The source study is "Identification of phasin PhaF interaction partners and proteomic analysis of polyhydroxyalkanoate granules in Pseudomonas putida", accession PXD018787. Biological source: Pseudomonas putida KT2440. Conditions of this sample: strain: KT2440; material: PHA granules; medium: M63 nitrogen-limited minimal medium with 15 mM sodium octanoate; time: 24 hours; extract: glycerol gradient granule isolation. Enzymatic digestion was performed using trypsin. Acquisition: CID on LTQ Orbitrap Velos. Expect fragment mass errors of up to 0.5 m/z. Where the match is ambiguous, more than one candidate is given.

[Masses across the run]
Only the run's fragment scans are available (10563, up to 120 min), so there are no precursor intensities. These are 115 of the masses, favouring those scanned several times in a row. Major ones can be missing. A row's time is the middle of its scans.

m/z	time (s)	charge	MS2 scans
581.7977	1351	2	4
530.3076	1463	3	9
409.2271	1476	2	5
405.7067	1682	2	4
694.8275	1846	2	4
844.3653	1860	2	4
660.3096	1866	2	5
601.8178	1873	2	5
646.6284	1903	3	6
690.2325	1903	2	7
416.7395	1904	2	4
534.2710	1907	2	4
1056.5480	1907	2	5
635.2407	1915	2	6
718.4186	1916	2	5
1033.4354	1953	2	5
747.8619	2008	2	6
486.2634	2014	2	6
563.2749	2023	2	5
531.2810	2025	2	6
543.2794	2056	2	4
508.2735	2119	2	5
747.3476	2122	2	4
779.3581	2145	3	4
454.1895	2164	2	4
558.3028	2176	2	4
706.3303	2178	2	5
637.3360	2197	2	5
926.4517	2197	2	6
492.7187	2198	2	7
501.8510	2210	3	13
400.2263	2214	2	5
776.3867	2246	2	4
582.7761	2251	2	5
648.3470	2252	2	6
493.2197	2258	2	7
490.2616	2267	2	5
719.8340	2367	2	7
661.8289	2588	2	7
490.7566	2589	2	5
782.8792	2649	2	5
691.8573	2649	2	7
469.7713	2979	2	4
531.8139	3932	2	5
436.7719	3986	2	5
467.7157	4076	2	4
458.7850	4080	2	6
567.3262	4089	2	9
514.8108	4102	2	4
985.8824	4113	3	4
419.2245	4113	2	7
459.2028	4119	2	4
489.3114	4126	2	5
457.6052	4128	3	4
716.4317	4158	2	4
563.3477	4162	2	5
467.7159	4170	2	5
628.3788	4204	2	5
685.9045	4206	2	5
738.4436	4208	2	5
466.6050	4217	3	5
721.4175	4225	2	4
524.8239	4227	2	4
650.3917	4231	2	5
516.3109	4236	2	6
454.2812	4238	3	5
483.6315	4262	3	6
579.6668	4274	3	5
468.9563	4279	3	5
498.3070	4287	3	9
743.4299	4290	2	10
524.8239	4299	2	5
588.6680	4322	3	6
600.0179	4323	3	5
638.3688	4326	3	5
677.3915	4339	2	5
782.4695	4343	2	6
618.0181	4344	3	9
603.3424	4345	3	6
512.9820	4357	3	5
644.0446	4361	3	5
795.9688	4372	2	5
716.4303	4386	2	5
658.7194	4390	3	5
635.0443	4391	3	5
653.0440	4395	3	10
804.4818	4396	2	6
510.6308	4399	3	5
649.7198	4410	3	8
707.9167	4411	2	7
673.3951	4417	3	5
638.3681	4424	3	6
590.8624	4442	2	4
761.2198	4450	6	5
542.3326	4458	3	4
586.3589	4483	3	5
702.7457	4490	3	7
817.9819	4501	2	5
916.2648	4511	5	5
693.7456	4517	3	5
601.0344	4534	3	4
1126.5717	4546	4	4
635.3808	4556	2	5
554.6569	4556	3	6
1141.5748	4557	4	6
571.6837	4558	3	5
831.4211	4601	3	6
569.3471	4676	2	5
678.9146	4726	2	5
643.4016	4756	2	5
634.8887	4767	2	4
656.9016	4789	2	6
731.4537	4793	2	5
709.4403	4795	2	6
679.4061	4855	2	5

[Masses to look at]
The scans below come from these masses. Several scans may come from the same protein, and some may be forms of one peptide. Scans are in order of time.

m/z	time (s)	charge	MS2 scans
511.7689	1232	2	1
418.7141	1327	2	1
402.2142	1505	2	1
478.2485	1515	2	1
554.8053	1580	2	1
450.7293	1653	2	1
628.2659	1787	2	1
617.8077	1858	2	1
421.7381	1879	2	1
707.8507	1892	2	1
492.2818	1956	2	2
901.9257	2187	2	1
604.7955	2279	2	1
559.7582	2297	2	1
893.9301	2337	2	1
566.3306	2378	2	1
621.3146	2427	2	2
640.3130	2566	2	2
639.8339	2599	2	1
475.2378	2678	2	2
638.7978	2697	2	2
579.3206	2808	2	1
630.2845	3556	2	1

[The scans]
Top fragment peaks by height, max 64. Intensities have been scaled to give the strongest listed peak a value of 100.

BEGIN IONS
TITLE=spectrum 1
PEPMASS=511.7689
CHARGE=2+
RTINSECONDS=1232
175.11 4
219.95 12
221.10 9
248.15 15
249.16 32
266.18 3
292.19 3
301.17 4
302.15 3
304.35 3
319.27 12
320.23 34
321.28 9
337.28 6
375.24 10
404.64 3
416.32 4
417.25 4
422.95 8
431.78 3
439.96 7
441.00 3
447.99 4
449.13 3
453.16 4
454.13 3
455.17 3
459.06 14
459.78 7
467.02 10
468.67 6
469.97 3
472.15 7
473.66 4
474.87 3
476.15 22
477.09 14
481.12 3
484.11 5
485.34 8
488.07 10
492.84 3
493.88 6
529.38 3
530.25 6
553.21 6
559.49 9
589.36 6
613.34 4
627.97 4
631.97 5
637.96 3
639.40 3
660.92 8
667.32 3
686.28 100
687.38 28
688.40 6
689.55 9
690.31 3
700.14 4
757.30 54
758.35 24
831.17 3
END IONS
Likeliest peptide: QHAPITAER (99%)
Source protein: UDP-N-acetylglucosamine--N-acetylmuramyl-(pentapeptide) pyrophosphoryl-undecaprenol N-acetylglucosamine transferase (murG, Q88N76)
Fragment matches: y6 686.28, y7 757.30, b3-NH3 320.23, b2-NH3 249.16, y6 13C 687.38, y7 13C 758.35, y4 476.15, b2-H2O 248.15, y4-NH3 459.06, y3 375.24, b5-NH3 530.25, y5 589.36, y1 175.11, b2 266.18

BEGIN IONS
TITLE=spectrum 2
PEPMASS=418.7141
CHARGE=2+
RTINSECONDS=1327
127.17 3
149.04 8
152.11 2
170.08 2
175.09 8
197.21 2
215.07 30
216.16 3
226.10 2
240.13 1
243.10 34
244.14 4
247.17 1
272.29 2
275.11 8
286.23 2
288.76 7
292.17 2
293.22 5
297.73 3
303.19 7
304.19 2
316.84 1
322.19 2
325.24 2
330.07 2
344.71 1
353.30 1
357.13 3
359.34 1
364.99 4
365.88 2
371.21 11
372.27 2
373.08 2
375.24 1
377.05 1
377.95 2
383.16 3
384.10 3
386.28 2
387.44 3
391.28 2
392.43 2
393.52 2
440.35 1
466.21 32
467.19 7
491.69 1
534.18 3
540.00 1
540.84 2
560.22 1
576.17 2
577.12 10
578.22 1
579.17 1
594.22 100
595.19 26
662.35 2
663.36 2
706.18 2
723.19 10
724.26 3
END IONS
Likeliest peptide: LEGAYAGR (98%)
Source protein: YhdP central domain-containing protein (PP_0938, Q88PB2)
Fragment matches: y6 594.22, b2 243.10, y4 466.21, a2 215.07, y6 13C 595.19, b4 371.21, y6-NH3 or a6 577.12, y7 723.19, y1 175.09, y4 13C 467.19, y3 303.19, y6^2 297.73, b5 534.18, y7 13C 724.26, b4 13C 372.27

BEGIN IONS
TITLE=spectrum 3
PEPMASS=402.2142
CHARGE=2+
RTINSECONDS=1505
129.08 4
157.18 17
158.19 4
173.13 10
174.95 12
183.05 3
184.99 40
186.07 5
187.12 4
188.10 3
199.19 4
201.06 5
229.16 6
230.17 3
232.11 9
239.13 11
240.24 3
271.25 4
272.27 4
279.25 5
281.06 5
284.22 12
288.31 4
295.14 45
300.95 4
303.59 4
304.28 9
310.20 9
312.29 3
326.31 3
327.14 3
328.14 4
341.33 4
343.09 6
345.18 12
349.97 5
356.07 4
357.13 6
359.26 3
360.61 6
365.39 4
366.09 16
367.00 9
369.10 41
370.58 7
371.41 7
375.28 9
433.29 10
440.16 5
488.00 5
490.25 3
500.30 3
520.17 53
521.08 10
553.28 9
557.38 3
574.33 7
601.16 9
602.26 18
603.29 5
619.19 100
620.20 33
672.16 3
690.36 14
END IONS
Likeliest peptide: LAVSEER (99%)
Source protein: Isoprenylcysteine carboxyl methyltransferase (PP_5389, Q88BZ4)
Fragment matches: y5 619.19, y4 520.17, b2 184.99, y5 13C 620.20, y5-NH3 602.26, a2 or y1-H2O 157.18, y6 690.36, y1 174.95, b3 284.22, y4 13C 521.08, y3 433.29, y5^2 310.20, y2 304.28, y5-NH3 13C 603.29, b5 500.30

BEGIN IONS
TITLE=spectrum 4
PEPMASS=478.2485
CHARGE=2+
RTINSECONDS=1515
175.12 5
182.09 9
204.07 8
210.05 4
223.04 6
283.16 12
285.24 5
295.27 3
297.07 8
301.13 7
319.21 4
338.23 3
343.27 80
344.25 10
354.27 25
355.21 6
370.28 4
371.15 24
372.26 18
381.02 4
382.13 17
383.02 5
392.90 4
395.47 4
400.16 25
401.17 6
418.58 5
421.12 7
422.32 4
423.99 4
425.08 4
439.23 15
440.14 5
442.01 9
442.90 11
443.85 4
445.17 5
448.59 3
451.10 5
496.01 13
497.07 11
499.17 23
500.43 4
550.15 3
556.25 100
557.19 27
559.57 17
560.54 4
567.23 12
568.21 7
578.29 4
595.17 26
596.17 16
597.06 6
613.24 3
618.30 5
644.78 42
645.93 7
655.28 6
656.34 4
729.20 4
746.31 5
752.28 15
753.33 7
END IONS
Likeliest peptide: EGNVGGVPAR (99%)
Source protein: Sarcosine oxidase subunit alpha (soxA, Q88R09)
Fragment matches: y6 556.25, y3 343.27, y6 13C 557.19, b7-H2O 595.17, b4 400.16, y5 499.17, b4-H2O 382.13, b5-H2O 439.23, y8-NH3 752.28, b3-H2O 283.16, y4 442.01, b3 301.13, y7 655.28, b4 13C 401.17, y1 175.12, b7 613.24

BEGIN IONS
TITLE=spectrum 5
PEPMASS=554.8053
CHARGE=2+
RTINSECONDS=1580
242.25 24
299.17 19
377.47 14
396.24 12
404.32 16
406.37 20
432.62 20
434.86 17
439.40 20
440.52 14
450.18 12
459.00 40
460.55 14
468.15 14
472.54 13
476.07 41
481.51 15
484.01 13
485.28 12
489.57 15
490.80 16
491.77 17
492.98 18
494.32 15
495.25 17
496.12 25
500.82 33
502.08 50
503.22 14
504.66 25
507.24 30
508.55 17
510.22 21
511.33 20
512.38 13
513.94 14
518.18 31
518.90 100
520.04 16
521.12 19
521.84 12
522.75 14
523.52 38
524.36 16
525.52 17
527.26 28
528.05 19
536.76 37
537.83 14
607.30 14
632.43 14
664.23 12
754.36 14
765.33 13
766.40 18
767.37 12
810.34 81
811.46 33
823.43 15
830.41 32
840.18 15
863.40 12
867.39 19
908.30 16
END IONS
Likeliest peptide: VAAID(+57.02)VQAHK (20%) or (+57.02)-VAAIDVQAHK (10%)
Source protein: Sarcosine oxidase subunit alpha (soxA, Q88R09), if the peptide is right
Fragment matches under the best match: b5 527.26, b3 242.25, y7 867.39, y6 or b7 754.36

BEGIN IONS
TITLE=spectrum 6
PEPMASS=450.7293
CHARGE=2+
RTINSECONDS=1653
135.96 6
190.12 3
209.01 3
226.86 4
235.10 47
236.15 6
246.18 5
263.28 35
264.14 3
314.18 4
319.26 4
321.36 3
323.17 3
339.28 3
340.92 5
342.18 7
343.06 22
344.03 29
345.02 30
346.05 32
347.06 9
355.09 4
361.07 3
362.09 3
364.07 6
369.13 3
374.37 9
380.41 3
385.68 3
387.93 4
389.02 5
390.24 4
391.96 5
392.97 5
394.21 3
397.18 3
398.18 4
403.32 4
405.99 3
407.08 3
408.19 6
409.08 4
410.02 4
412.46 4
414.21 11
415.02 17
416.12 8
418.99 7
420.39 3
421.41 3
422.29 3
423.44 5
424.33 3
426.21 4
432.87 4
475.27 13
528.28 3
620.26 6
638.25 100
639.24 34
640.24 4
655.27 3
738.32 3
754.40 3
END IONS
Likeliest peptide: YVYTQAR (98%)
Source protein: ABC transporter (PP_1737, Q88M38)
Fragment matches: y5 638.25, a2 235.10, b2 263.28, y5 13C 639.24, y4 475.27, y3 374.37, b3-H2O 408.19, y2 246.18, b3 426.21, a3 398.18, b5 655.27

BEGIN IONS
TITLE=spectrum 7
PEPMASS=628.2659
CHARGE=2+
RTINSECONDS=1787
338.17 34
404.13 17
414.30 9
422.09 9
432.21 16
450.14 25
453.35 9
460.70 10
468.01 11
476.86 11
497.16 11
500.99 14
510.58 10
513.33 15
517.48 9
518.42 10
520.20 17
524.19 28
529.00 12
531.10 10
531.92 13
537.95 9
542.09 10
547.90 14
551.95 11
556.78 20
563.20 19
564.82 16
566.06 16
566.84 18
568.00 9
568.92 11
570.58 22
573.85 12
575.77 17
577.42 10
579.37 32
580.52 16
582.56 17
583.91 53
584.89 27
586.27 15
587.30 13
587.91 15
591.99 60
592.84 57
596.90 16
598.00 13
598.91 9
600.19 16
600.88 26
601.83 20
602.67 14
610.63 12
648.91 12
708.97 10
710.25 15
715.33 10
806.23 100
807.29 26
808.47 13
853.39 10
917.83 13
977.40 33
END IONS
Likeliest peptide: YDGNPGQADYR (99%)
Source protein: Lipopolysaccharide export system permease protein LptF (PP_0982, Q88P71)
Fragment matches: y7 806.23, y2 338.17, y9 977.40, y4 524.19, y7 13C 807.29, b4 450.14, b4-H2O 432.21, y8^2 460.70, a4 422.09

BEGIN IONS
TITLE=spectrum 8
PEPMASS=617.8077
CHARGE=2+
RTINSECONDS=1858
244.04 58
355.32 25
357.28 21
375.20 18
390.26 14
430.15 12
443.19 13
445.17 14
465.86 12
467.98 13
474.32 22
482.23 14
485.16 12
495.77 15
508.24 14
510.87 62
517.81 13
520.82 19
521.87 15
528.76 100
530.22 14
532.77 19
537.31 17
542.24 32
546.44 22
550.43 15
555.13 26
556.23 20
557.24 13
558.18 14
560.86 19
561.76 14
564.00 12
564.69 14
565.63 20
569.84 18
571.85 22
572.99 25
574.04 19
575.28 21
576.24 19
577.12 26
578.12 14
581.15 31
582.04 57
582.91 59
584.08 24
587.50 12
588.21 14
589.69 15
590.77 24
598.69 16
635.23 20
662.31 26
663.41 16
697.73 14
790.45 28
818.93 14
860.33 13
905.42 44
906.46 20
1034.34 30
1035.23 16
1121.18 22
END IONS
Likeliest peptide: LSEDQSTVEVK (99%)
Source protein: Paraquat-inducible protein B (PP_0599, Q88Q96)
Fragment matches: y8 905.42, y9 1034.34, y7 790.45, y6 662.31, b5-H2O 555.13, y4 474.32, y5 575.28, y8 13C 906.46, y3 375.20, y9 13C 1035.23, b4 445.17, y9^2 517.81, b8 860.33

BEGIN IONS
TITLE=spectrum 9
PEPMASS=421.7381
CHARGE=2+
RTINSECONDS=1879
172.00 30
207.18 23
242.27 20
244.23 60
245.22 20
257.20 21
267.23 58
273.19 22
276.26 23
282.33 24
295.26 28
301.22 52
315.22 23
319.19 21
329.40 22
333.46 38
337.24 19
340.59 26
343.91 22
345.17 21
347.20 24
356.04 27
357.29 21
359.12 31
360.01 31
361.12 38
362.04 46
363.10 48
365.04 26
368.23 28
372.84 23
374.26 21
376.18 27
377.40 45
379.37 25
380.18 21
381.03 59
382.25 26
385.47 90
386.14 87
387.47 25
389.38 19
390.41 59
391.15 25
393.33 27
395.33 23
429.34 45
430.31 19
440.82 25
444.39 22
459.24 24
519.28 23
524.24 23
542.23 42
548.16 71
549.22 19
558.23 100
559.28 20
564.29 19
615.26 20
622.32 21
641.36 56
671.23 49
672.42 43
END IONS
Likeliest peptide: GNLKEPGK (98%)
Source protein: Glutamine--tRNA ligase (glnS, Q88IU5)
Fragment matches: y5 558.23, y3 301.22, y6 671.23, b5 542.23, b2 172.00, y7^2 393.33, b5-H2O 524.24, y5 13C 559.28

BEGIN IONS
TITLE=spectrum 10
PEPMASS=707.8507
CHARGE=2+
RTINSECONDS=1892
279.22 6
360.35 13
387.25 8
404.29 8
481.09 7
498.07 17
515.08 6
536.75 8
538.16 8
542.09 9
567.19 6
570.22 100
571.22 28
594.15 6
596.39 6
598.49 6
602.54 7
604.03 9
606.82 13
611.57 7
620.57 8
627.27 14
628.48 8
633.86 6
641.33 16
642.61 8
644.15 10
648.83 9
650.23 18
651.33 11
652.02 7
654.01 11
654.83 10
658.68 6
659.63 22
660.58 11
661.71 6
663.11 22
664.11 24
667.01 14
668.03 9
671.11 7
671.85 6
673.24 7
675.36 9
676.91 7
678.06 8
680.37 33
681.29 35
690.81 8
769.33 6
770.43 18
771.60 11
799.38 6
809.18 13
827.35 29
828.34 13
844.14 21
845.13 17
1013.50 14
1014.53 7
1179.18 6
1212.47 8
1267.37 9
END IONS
Likeliest peptide: AMTGKVAGGAGMHAR (65%)
Source protein: Type 4 fimbrial biogenesis protein (PP_0608, Q88Q87), if the peptide is right
Fragment matches: b6-H2O 570.22, y9 827.35, b7-H2O 641.33, y9 13C 828.34, y13^2 606.82, b9^2 387.25

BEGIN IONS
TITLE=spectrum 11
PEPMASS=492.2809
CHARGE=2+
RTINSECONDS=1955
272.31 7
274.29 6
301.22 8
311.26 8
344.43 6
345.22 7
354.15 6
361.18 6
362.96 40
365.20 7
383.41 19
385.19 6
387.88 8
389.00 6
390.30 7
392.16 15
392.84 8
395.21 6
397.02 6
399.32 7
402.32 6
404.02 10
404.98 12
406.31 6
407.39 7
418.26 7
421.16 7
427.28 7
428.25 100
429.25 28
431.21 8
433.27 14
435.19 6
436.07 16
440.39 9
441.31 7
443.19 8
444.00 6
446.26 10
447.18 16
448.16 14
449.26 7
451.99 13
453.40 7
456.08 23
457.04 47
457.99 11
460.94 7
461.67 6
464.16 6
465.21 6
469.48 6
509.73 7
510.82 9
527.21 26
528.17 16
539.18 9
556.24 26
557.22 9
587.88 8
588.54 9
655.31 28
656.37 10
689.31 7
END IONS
Likeliest peptide: LSQQVPGVR (99%)
Source protein: Lipid-A-disaccharide synthase (lpxB, Q88MG7)
Fragment matches: y4 428.25, b4 457.04, y4 13C 429.25, y6 655.31, y5 527.21, b5 556.24, y7^2 392.16, b4 13C 457.99, y6 13C 656.37, b5 13C 557.22, b5-NH3 539.18, a3 301.22

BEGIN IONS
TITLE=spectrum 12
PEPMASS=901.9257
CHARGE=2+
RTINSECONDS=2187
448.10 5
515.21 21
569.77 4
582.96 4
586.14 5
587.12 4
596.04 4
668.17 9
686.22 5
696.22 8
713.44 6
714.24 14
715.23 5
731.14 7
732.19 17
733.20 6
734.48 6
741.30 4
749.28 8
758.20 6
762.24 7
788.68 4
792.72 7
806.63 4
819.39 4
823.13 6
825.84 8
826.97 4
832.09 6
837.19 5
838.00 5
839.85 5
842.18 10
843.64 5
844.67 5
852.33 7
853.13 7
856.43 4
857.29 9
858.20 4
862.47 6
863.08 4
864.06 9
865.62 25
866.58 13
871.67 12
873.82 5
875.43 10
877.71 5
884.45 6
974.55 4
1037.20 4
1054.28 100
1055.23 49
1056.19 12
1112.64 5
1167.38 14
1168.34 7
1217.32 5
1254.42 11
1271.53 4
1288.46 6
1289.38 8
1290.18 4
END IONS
Likeliest peptide: M(+15.99)DNATSLPAGAATAPAAEK (99%)
Source protein: Alpha-ketoglutarate permease (kgtP, Q88N16)
Fragment matches: y12 1054.28, y12 13C 1055.23, y5 515.21, b7-NH3 732.19, y16^2 714.24, y13 1167.38, y14 1254.42, b7 749.28, b7-H2O 731.14, y13 13C 1168.34, b7-NH3 13C 733.20, b14 1288.46, y8 758.20, y6 586.14, b13 1217.32, b4 448.10

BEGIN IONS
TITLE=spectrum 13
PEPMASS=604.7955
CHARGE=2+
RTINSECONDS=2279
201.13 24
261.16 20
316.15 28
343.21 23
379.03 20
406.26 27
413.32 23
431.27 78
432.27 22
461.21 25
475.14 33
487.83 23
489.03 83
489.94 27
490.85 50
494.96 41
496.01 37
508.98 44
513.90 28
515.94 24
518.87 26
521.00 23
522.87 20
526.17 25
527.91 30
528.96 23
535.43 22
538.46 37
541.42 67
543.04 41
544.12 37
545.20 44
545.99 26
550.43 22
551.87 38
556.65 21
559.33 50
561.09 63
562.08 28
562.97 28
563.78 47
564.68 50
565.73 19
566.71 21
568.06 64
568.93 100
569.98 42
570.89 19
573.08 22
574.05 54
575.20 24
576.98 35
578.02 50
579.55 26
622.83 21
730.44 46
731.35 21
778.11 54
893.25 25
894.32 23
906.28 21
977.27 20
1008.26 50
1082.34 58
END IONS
Likeliest peptide: LSDYEGLQAGR (90%)
Source protein: Paraquat-inducible protein B (PP_0599, Q88Q96)
Fragment matches: y4 431.27, b7 778.11, y9 1008.26, y7 730.44, y5 544.12, b3 316.15, y8 893.25, b4-H2O 461.21, b2 201.13, y4 13C 432.27, y7 13C 731.35, b8 906.28, b9 977.27

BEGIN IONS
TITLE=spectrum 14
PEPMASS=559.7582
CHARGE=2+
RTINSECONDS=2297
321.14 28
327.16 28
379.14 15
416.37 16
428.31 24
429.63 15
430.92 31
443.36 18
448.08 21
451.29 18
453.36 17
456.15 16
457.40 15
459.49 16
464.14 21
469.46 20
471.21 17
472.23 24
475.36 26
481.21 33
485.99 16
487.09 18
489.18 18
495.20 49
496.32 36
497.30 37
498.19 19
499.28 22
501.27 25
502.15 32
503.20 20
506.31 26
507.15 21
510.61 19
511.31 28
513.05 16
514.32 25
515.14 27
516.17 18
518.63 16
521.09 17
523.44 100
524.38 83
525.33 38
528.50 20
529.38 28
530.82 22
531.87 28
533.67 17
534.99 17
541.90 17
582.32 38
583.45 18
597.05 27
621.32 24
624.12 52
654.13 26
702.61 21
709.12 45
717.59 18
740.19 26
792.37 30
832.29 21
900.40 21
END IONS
Likeliest peptide: LVNPASSAC(+57.02)EA (90%)
Source protein: Major facilitator superfamily (MFS) profile domain-containing protein (yajR, Q88QK6)
Fragment matches: y6 624.12, b5 495.20, b6 582.32, y8 792.37, b3 327.16, b8 740.19, b9 900.40, b6 13C 583.45, y3 379.14

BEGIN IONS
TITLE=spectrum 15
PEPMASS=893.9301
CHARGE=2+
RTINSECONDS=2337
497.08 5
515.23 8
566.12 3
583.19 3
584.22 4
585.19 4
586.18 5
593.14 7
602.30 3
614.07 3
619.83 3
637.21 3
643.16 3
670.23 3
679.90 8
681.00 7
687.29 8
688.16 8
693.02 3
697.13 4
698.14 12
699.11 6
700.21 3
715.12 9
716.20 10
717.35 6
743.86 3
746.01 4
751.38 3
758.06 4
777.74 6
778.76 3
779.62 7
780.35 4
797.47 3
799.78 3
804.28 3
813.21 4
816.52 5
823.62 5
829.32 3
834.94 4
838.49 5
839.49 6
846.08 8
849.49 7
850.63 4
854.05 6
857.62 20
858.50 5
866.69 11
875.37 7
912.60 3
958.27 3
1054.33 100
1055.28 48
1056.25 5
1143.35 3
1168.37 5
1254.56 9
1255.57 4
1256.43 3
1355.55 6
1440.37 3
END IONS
Compared with scan 12, this peptide measures about 15.99 Da lighter. The peaks in common include scan 12's y5, y6, y12 and y14.
Likeliest peptide: MDNATSLPAGAATAPAAEK (99%)
Source protein: Alpha-ketoglutarate permease (kgtP, Q88N16)
Fragment matches: y12 1054.33, y12 13C 1055.28, b7-NH3 716.20, y14 1254.56, b7-H2O 715.12, y5 515.23, y7 687.29, y15 1355.55, y6 586.18, y5-H2O 497.08, y13^2 584.22, b8-NH3 813.21, y9 829.32, b10 958.27, y7-NH3 670.23

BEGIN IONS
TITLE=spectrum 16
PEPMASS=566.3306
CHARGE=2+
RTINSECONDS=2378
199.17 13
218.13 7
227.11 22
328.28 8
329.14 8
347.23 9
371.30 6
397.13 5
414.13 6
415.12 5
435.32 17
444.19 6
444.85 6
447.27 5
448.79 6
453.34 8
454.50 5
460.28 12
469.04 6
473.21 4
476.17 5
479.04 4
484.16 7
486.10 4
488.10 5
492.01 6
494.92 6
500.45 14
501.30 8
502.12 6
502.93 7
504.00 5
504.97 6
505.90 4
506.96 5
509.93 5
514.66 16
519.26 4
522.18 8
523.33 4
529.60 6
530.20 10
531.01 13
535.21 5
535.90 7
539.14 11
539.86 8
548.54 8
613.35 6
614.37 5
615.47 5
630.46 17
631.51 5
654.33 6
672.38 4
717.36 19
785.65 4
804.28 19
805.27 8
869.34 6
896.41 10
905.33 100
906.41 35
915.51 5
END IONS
Likeliest peptide: ILTSSAVIEAK (99%)
Source protein: Sarcosine oxidase subunit alpha (soxA, Q88R09)
Fragment matches: y9 905.33, y9 13C 906.41, b2 227.11, y8 804.28, y7 717.36, y6 630.46, a2 199.17, y4 460.28, b9-H2O 896.41, y3 347.23, y9^2 453.34, y3-H2O 329.14, b3 328.28, y8 13C 805.27, y2 218.13, b5-H2O 484.16, b7-H2O 654.33, y6-NH3 613.35, b4-H2O 397.13, y6 13C 631.51, b7 672.38, b8 785.65

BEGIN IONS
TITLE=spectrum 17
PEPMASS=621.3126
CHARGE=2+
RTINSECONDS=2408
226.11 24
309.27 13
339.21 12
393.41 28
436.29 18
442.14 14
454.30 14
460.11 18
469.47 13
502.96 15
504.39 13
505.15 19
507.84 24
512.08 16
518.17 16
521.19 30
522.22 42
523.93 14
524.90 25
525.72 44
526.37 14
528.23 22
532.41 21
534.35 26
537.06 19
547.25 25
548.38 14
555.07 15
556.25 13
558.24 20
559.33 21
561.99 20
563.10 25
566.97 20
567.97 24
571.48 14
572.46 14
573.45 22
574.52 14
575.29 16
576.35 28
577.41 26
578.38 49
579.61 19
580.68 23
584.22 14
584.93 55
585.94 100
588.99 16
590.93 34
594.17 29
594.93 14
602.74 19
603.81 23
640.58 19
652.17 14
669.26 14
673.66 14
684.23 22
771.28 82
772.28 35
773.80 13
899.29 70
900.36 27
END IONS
Likeliest peptide: VGSVQSYQFAR (99%)
Source protein: Paraquat-inducible protein B (PP_0599, Q88Q96)
Fragment matches: y6 771.28, y7 899.29, y6 13C 772.28, y4 521.19, y7 13C 900.36, b3-H2O 226.11, y5 684.23, b6 558.24

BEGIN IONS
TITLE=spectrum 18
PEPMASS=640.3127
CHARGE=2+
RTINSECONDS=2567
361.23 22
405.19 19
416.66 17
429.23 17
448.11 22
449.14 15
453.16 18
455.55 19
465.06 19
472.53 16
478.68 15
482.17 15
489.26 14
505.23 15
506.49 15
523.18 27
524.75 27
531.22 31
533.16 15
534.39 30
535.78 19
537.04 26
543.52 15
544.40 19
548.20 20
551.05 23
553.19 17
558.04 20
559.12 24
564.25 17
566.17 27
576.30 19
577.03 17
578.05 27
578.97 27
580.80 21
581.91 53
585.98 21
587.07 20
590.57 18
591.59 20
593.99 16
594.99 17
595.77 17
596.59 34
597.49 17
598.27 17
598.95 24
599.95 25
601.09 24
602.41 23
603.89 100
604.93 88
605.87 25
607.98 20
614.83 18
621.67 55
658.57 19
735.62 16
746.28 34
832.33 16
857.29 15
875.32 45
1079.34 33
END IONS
Likeliest peptide: VTGFELGQSADR (99%)
Source protein: Paraquat-inducible protein B (PP_0599, Q88Q96)
Fragment matches: y8 875.32, y7 746.28, y10 1079.34, b5 534.39, y5-NH3 559.12, y3 361.23, y4 448.11, b4 405.19, y5 576.30, b8 832.33

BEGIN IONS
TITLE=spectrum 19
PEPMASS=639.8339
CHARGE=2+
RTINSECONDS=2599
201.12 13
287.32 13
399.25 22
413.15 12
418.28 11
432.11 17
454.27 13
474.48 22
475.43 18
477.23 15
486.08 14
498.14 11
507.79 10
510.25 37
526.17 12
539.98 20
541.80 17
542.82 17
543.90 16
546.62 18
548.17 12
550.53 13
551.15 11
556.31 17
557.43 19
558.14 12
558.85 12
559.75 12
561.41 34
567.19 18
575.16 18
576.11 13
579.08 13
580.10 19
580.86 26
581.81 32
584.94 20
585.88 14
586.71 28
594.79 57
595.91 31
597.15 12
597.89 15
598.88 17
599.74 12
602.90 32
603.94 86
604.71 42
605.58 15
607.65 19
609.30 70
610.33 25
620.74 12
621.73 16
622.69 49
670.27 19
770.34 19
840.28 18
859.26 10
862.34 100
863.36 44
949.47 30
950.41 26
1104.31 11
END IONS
Likeliest peptide: TDISPGVVAYTR (99%)
Source protein: Protein OrfX2/OrfX3/P47 domain-containing protein (PP_2006, Q88LC9)
Fragment matches: y8 862.34, y5 609.30, y8 13C 863.36, y4 510.25, y9 949.47, y5 13C 610.33, b4-H2O 399.25, b7 670.27

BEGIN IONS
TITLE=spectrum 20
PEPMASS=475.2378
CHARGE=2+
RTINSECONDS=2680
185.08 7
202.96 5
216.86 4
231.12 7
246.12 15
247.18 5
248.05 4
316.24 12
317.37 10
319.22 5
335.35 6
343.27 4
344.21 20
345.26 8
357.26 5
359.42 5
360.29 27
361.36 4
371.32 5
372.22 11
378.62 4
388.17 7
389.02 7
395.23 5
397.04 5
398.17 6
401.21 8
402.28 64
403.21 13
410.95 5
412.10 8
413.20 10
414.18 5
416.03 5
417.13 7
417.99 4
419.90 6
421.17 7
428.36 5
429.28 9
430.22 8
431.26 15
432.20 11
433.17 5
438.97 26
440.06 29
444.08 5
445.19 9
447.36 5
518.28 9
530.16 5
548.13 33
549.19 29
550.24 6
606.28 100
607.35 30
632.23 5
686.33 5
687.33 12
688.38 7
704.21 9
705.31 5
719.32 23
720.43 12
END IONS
Likeliest peptide: DDIGFGVAR (99%)
Source protein: Carbohydrate-selective porin (oprB-I, Q88P34)
Fragment matches: y6 606.28, y4 402.28, b5 548.13, y6 13C 607.35, y7^2 360.29, y7 719.32, b3 344.21, y2 246.12, y4 13C 403.21, y7 13C 720.43, b7 704.21, b4 401.21, b2 231.12, b7 13C 705.31, b7-H2O 686.33, b5-H2O 530.16, a2 202.96

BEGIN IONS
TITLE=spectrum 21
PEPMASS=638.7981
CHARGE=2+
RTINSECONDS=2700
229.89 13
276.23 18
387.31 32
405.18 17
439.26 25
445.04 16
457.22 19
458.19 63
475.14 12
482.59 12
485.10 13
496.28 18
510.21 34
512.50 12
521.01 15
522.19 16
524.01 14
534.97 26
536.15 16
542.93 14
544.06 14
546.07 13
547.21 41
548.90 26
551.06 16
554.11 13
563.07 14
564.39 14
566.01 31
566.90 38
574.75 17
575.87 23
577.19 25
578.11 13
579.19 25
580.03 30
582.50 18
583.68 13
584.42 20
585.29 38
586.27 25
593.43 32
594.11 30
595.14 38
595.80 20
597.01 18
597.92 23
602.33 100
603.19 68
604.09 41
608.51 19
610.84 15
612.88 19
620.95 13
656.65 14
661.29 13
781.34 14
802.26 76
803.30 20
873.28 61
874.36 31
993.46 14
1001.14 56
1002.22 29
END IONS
Likeliest peptide: QFGAAYEAYTR (99%)
Source protein: Isoprenylcysteine carboxyl methyltransferase (PP_5389, Q88BZ4)
Fragment matches: y6 802.26, y7 873.28, y9 or b9 1001.14, y4 510.21, y7 13C 874.36, y3 439.26, y6 13C 803.30, y2 or b2 276.23, y10^2 574.75, b5 475.14

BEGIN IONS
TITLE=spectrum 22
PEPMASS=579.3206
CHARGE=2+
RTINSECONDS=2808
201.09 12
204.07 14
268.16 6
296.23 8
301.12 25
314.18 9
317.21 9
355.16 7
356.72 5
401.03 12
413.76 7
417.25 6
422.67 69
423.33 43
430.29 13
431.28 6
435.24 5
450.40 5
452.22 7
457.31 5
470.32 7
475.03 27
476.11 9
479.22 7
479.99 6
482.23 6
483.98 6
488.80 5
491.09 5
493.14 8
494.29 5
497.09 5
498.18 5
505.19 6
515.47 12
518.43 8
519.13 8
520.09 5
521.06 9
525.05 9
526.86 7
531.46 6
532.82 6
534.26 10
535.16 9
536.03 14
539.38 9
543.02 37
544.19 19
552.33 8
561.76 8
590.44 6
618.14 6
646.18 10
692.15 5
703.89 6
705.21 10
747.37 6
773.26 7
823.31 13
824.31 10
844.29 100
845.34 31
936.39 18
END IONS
Likeliest peptide: EALPTSELIGK (99%)
Source protein: Lipopolysaccharide export system permease protein LptF (PP_0982, Q88P71)
Fragment matches: y8 844.29, y8^2 422.67, y8 13C 845.34, y2 204.07, b8-H2O 823.31, y4 430.29, b2 201.09, y3 317.21, b3 314.18, b3-H2O 296.23, y9^2 479.22, y7 747.37

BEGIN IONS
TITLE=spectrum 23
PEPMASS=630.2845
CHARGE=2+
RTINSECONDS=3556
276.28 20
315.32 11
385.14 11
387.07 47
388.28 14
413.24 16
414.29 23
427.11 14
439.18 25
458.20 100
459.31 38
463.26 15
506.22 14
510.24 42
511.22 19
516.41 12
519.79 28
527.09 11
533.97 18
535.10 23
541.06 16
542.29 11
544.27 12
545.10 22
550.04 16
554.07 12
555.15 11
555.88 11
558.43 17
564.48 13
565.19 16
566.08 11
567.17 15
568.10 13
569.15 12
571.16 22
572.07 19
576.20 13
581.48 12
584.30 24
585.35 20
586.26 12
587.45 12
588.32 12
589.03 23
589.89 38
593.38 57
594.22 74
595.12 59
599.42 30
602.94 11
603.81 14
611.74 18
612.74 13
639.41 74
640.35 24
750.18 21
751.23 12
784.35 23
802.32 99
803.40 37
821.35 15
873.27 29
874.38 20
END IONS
Compared with scan 21, this peptide measures about 17.03 Da lighter. The peaks in common include that scan's y3, y4, y6 and y7. Moved by the same mass: scan 21's b5 to 458.20.
Likeliest peptide: (-17.03)-QFGAAYEAYTR (99%)
Source protein: Isoprenylcysteine carboxyl methyltransferase (PP_5389, Q88BZ4)
Fragment matches: b5 458.20, y6 802.32, y5 639.41, b4 387.07, y4 510.24, b5 13C 459.31, y6 13C 803.40, y7 873.27, y3 439.18, y5 13C 640.35, y6-H2O 784.35, b7 750.18, y7 13C 874.38, y4 13C 511.22, b8 821.35, b7 13C 751.23

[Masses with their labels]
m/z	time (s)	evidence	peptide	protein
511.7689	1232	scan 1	QHAPITAER	murG
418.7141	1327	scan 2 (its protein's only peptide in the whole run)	LEGAYAGR	YhdP central domain-containing protein (Q88PB2) (rests on one peptide)
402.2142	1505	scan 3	LAVSEER	Isoprenylcysteine carboxyl methyltransferase (Q88BZ4)
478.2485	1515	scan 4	EGNVGGVPAR	soxA
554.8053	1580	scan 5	VAAID(+57.02)VQAHK (only a guess)	soxA, if the peptide is right
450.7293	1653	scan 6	YVYTQAR	ABC transporter (Q88M38)
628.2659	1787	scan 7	YDGNPGQADYR	Lipopolysaccharide export system permease protein LptF (Q88P71)
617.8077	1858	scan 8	LSEDQSTVEVK	Paraquat-inducible protein B (Q88Q96)
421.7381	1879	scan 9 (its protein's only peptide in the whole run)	GNLKEPGK	glnS (rests on one peptide)
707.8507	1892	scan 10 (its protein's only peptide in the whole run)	AMTGKVAGGAGMHAR (uncertain)	Type 4 fimbrial biogenesis protein (Q88Q87), if the peptide is right (rests on one peptide)
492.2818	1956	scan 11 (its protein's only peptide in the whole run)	LSQQVPGVR	lpxB (rests on one peptide)
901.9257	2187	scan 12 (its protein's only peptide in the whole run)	M(+15.99)DNATSLPAGAATAPAAEK	kgtP (rests on one peptide)
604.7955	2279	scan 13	LSDYEGLQAGR	Paraquat-inducible protein B (Q88Q96)
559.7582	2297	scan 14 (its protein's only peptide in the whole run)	LVNPASSAC(+57.02)EA	yajR (rests on one peptide)
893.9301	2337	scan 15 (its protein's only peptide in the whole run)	MDNATSLPAGAATAPAAEK	kgtP (rests on one peptide)
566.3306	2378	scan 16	ILTSSAVIEAK	soxA
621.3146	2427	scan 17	VGSVQSYQFAR	Paraquat-inducible protein B (Q88Q96)
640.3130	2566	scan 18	VTGFELGQSADR	Paraquat-inducible protein B (Q88Q96)
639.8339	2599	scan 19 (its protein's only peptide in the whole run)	TDISPGVVAYTR	Protein OrfX2/OrfX3/P47 domain-containing protein (Q88LC9) (rests on one peptide)
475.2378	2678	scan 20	DDIGFGVAR	oprB-I
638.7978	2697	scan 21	QFGAAYEAYTR	Isoprenylcysteine carboxyl methyltransferase (Q88BZ4)
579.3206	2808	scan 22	EALPTSELIGK	Lipopolysaccharide export system permease protein LptF (Q88P71)
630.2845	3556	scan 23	(-17.03)-QFGAAYEAYTR	Isoprenylcysteine carboxyl methyltransferase (Q88BZ4)

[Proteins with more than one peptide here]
- Scans 3, 21 and 23: 2 peptides of Isoprenylcysteine carboxyl methyltransferase (PP_5389, Q88BZ4). These scans cover residues 179-185 and 190-200 of its 219 residues.
- Scans 4 and 16: 2 peptides of Sarcosine oxidase subunit alpha (soxA, Q88R09). These scans cover residues 376-386 and 800-809 of its 1004 residues. Scan 5 may belong here too.
- Scans 7 and 22: 2 peptides of Lipopolysaccharide export system permease protein LptF (PP_0982, Q88P71). These scans cover residues 219-229 and 253-263 of its 371 residues.
- Scans 8, 13, 17 and 18: 4 peptides of Paraquat-inducible protein B (PP_0599, Q88Q96). These scans cover residues 191-201, 287-297, 422-432 and 662-673 of its 766 residues.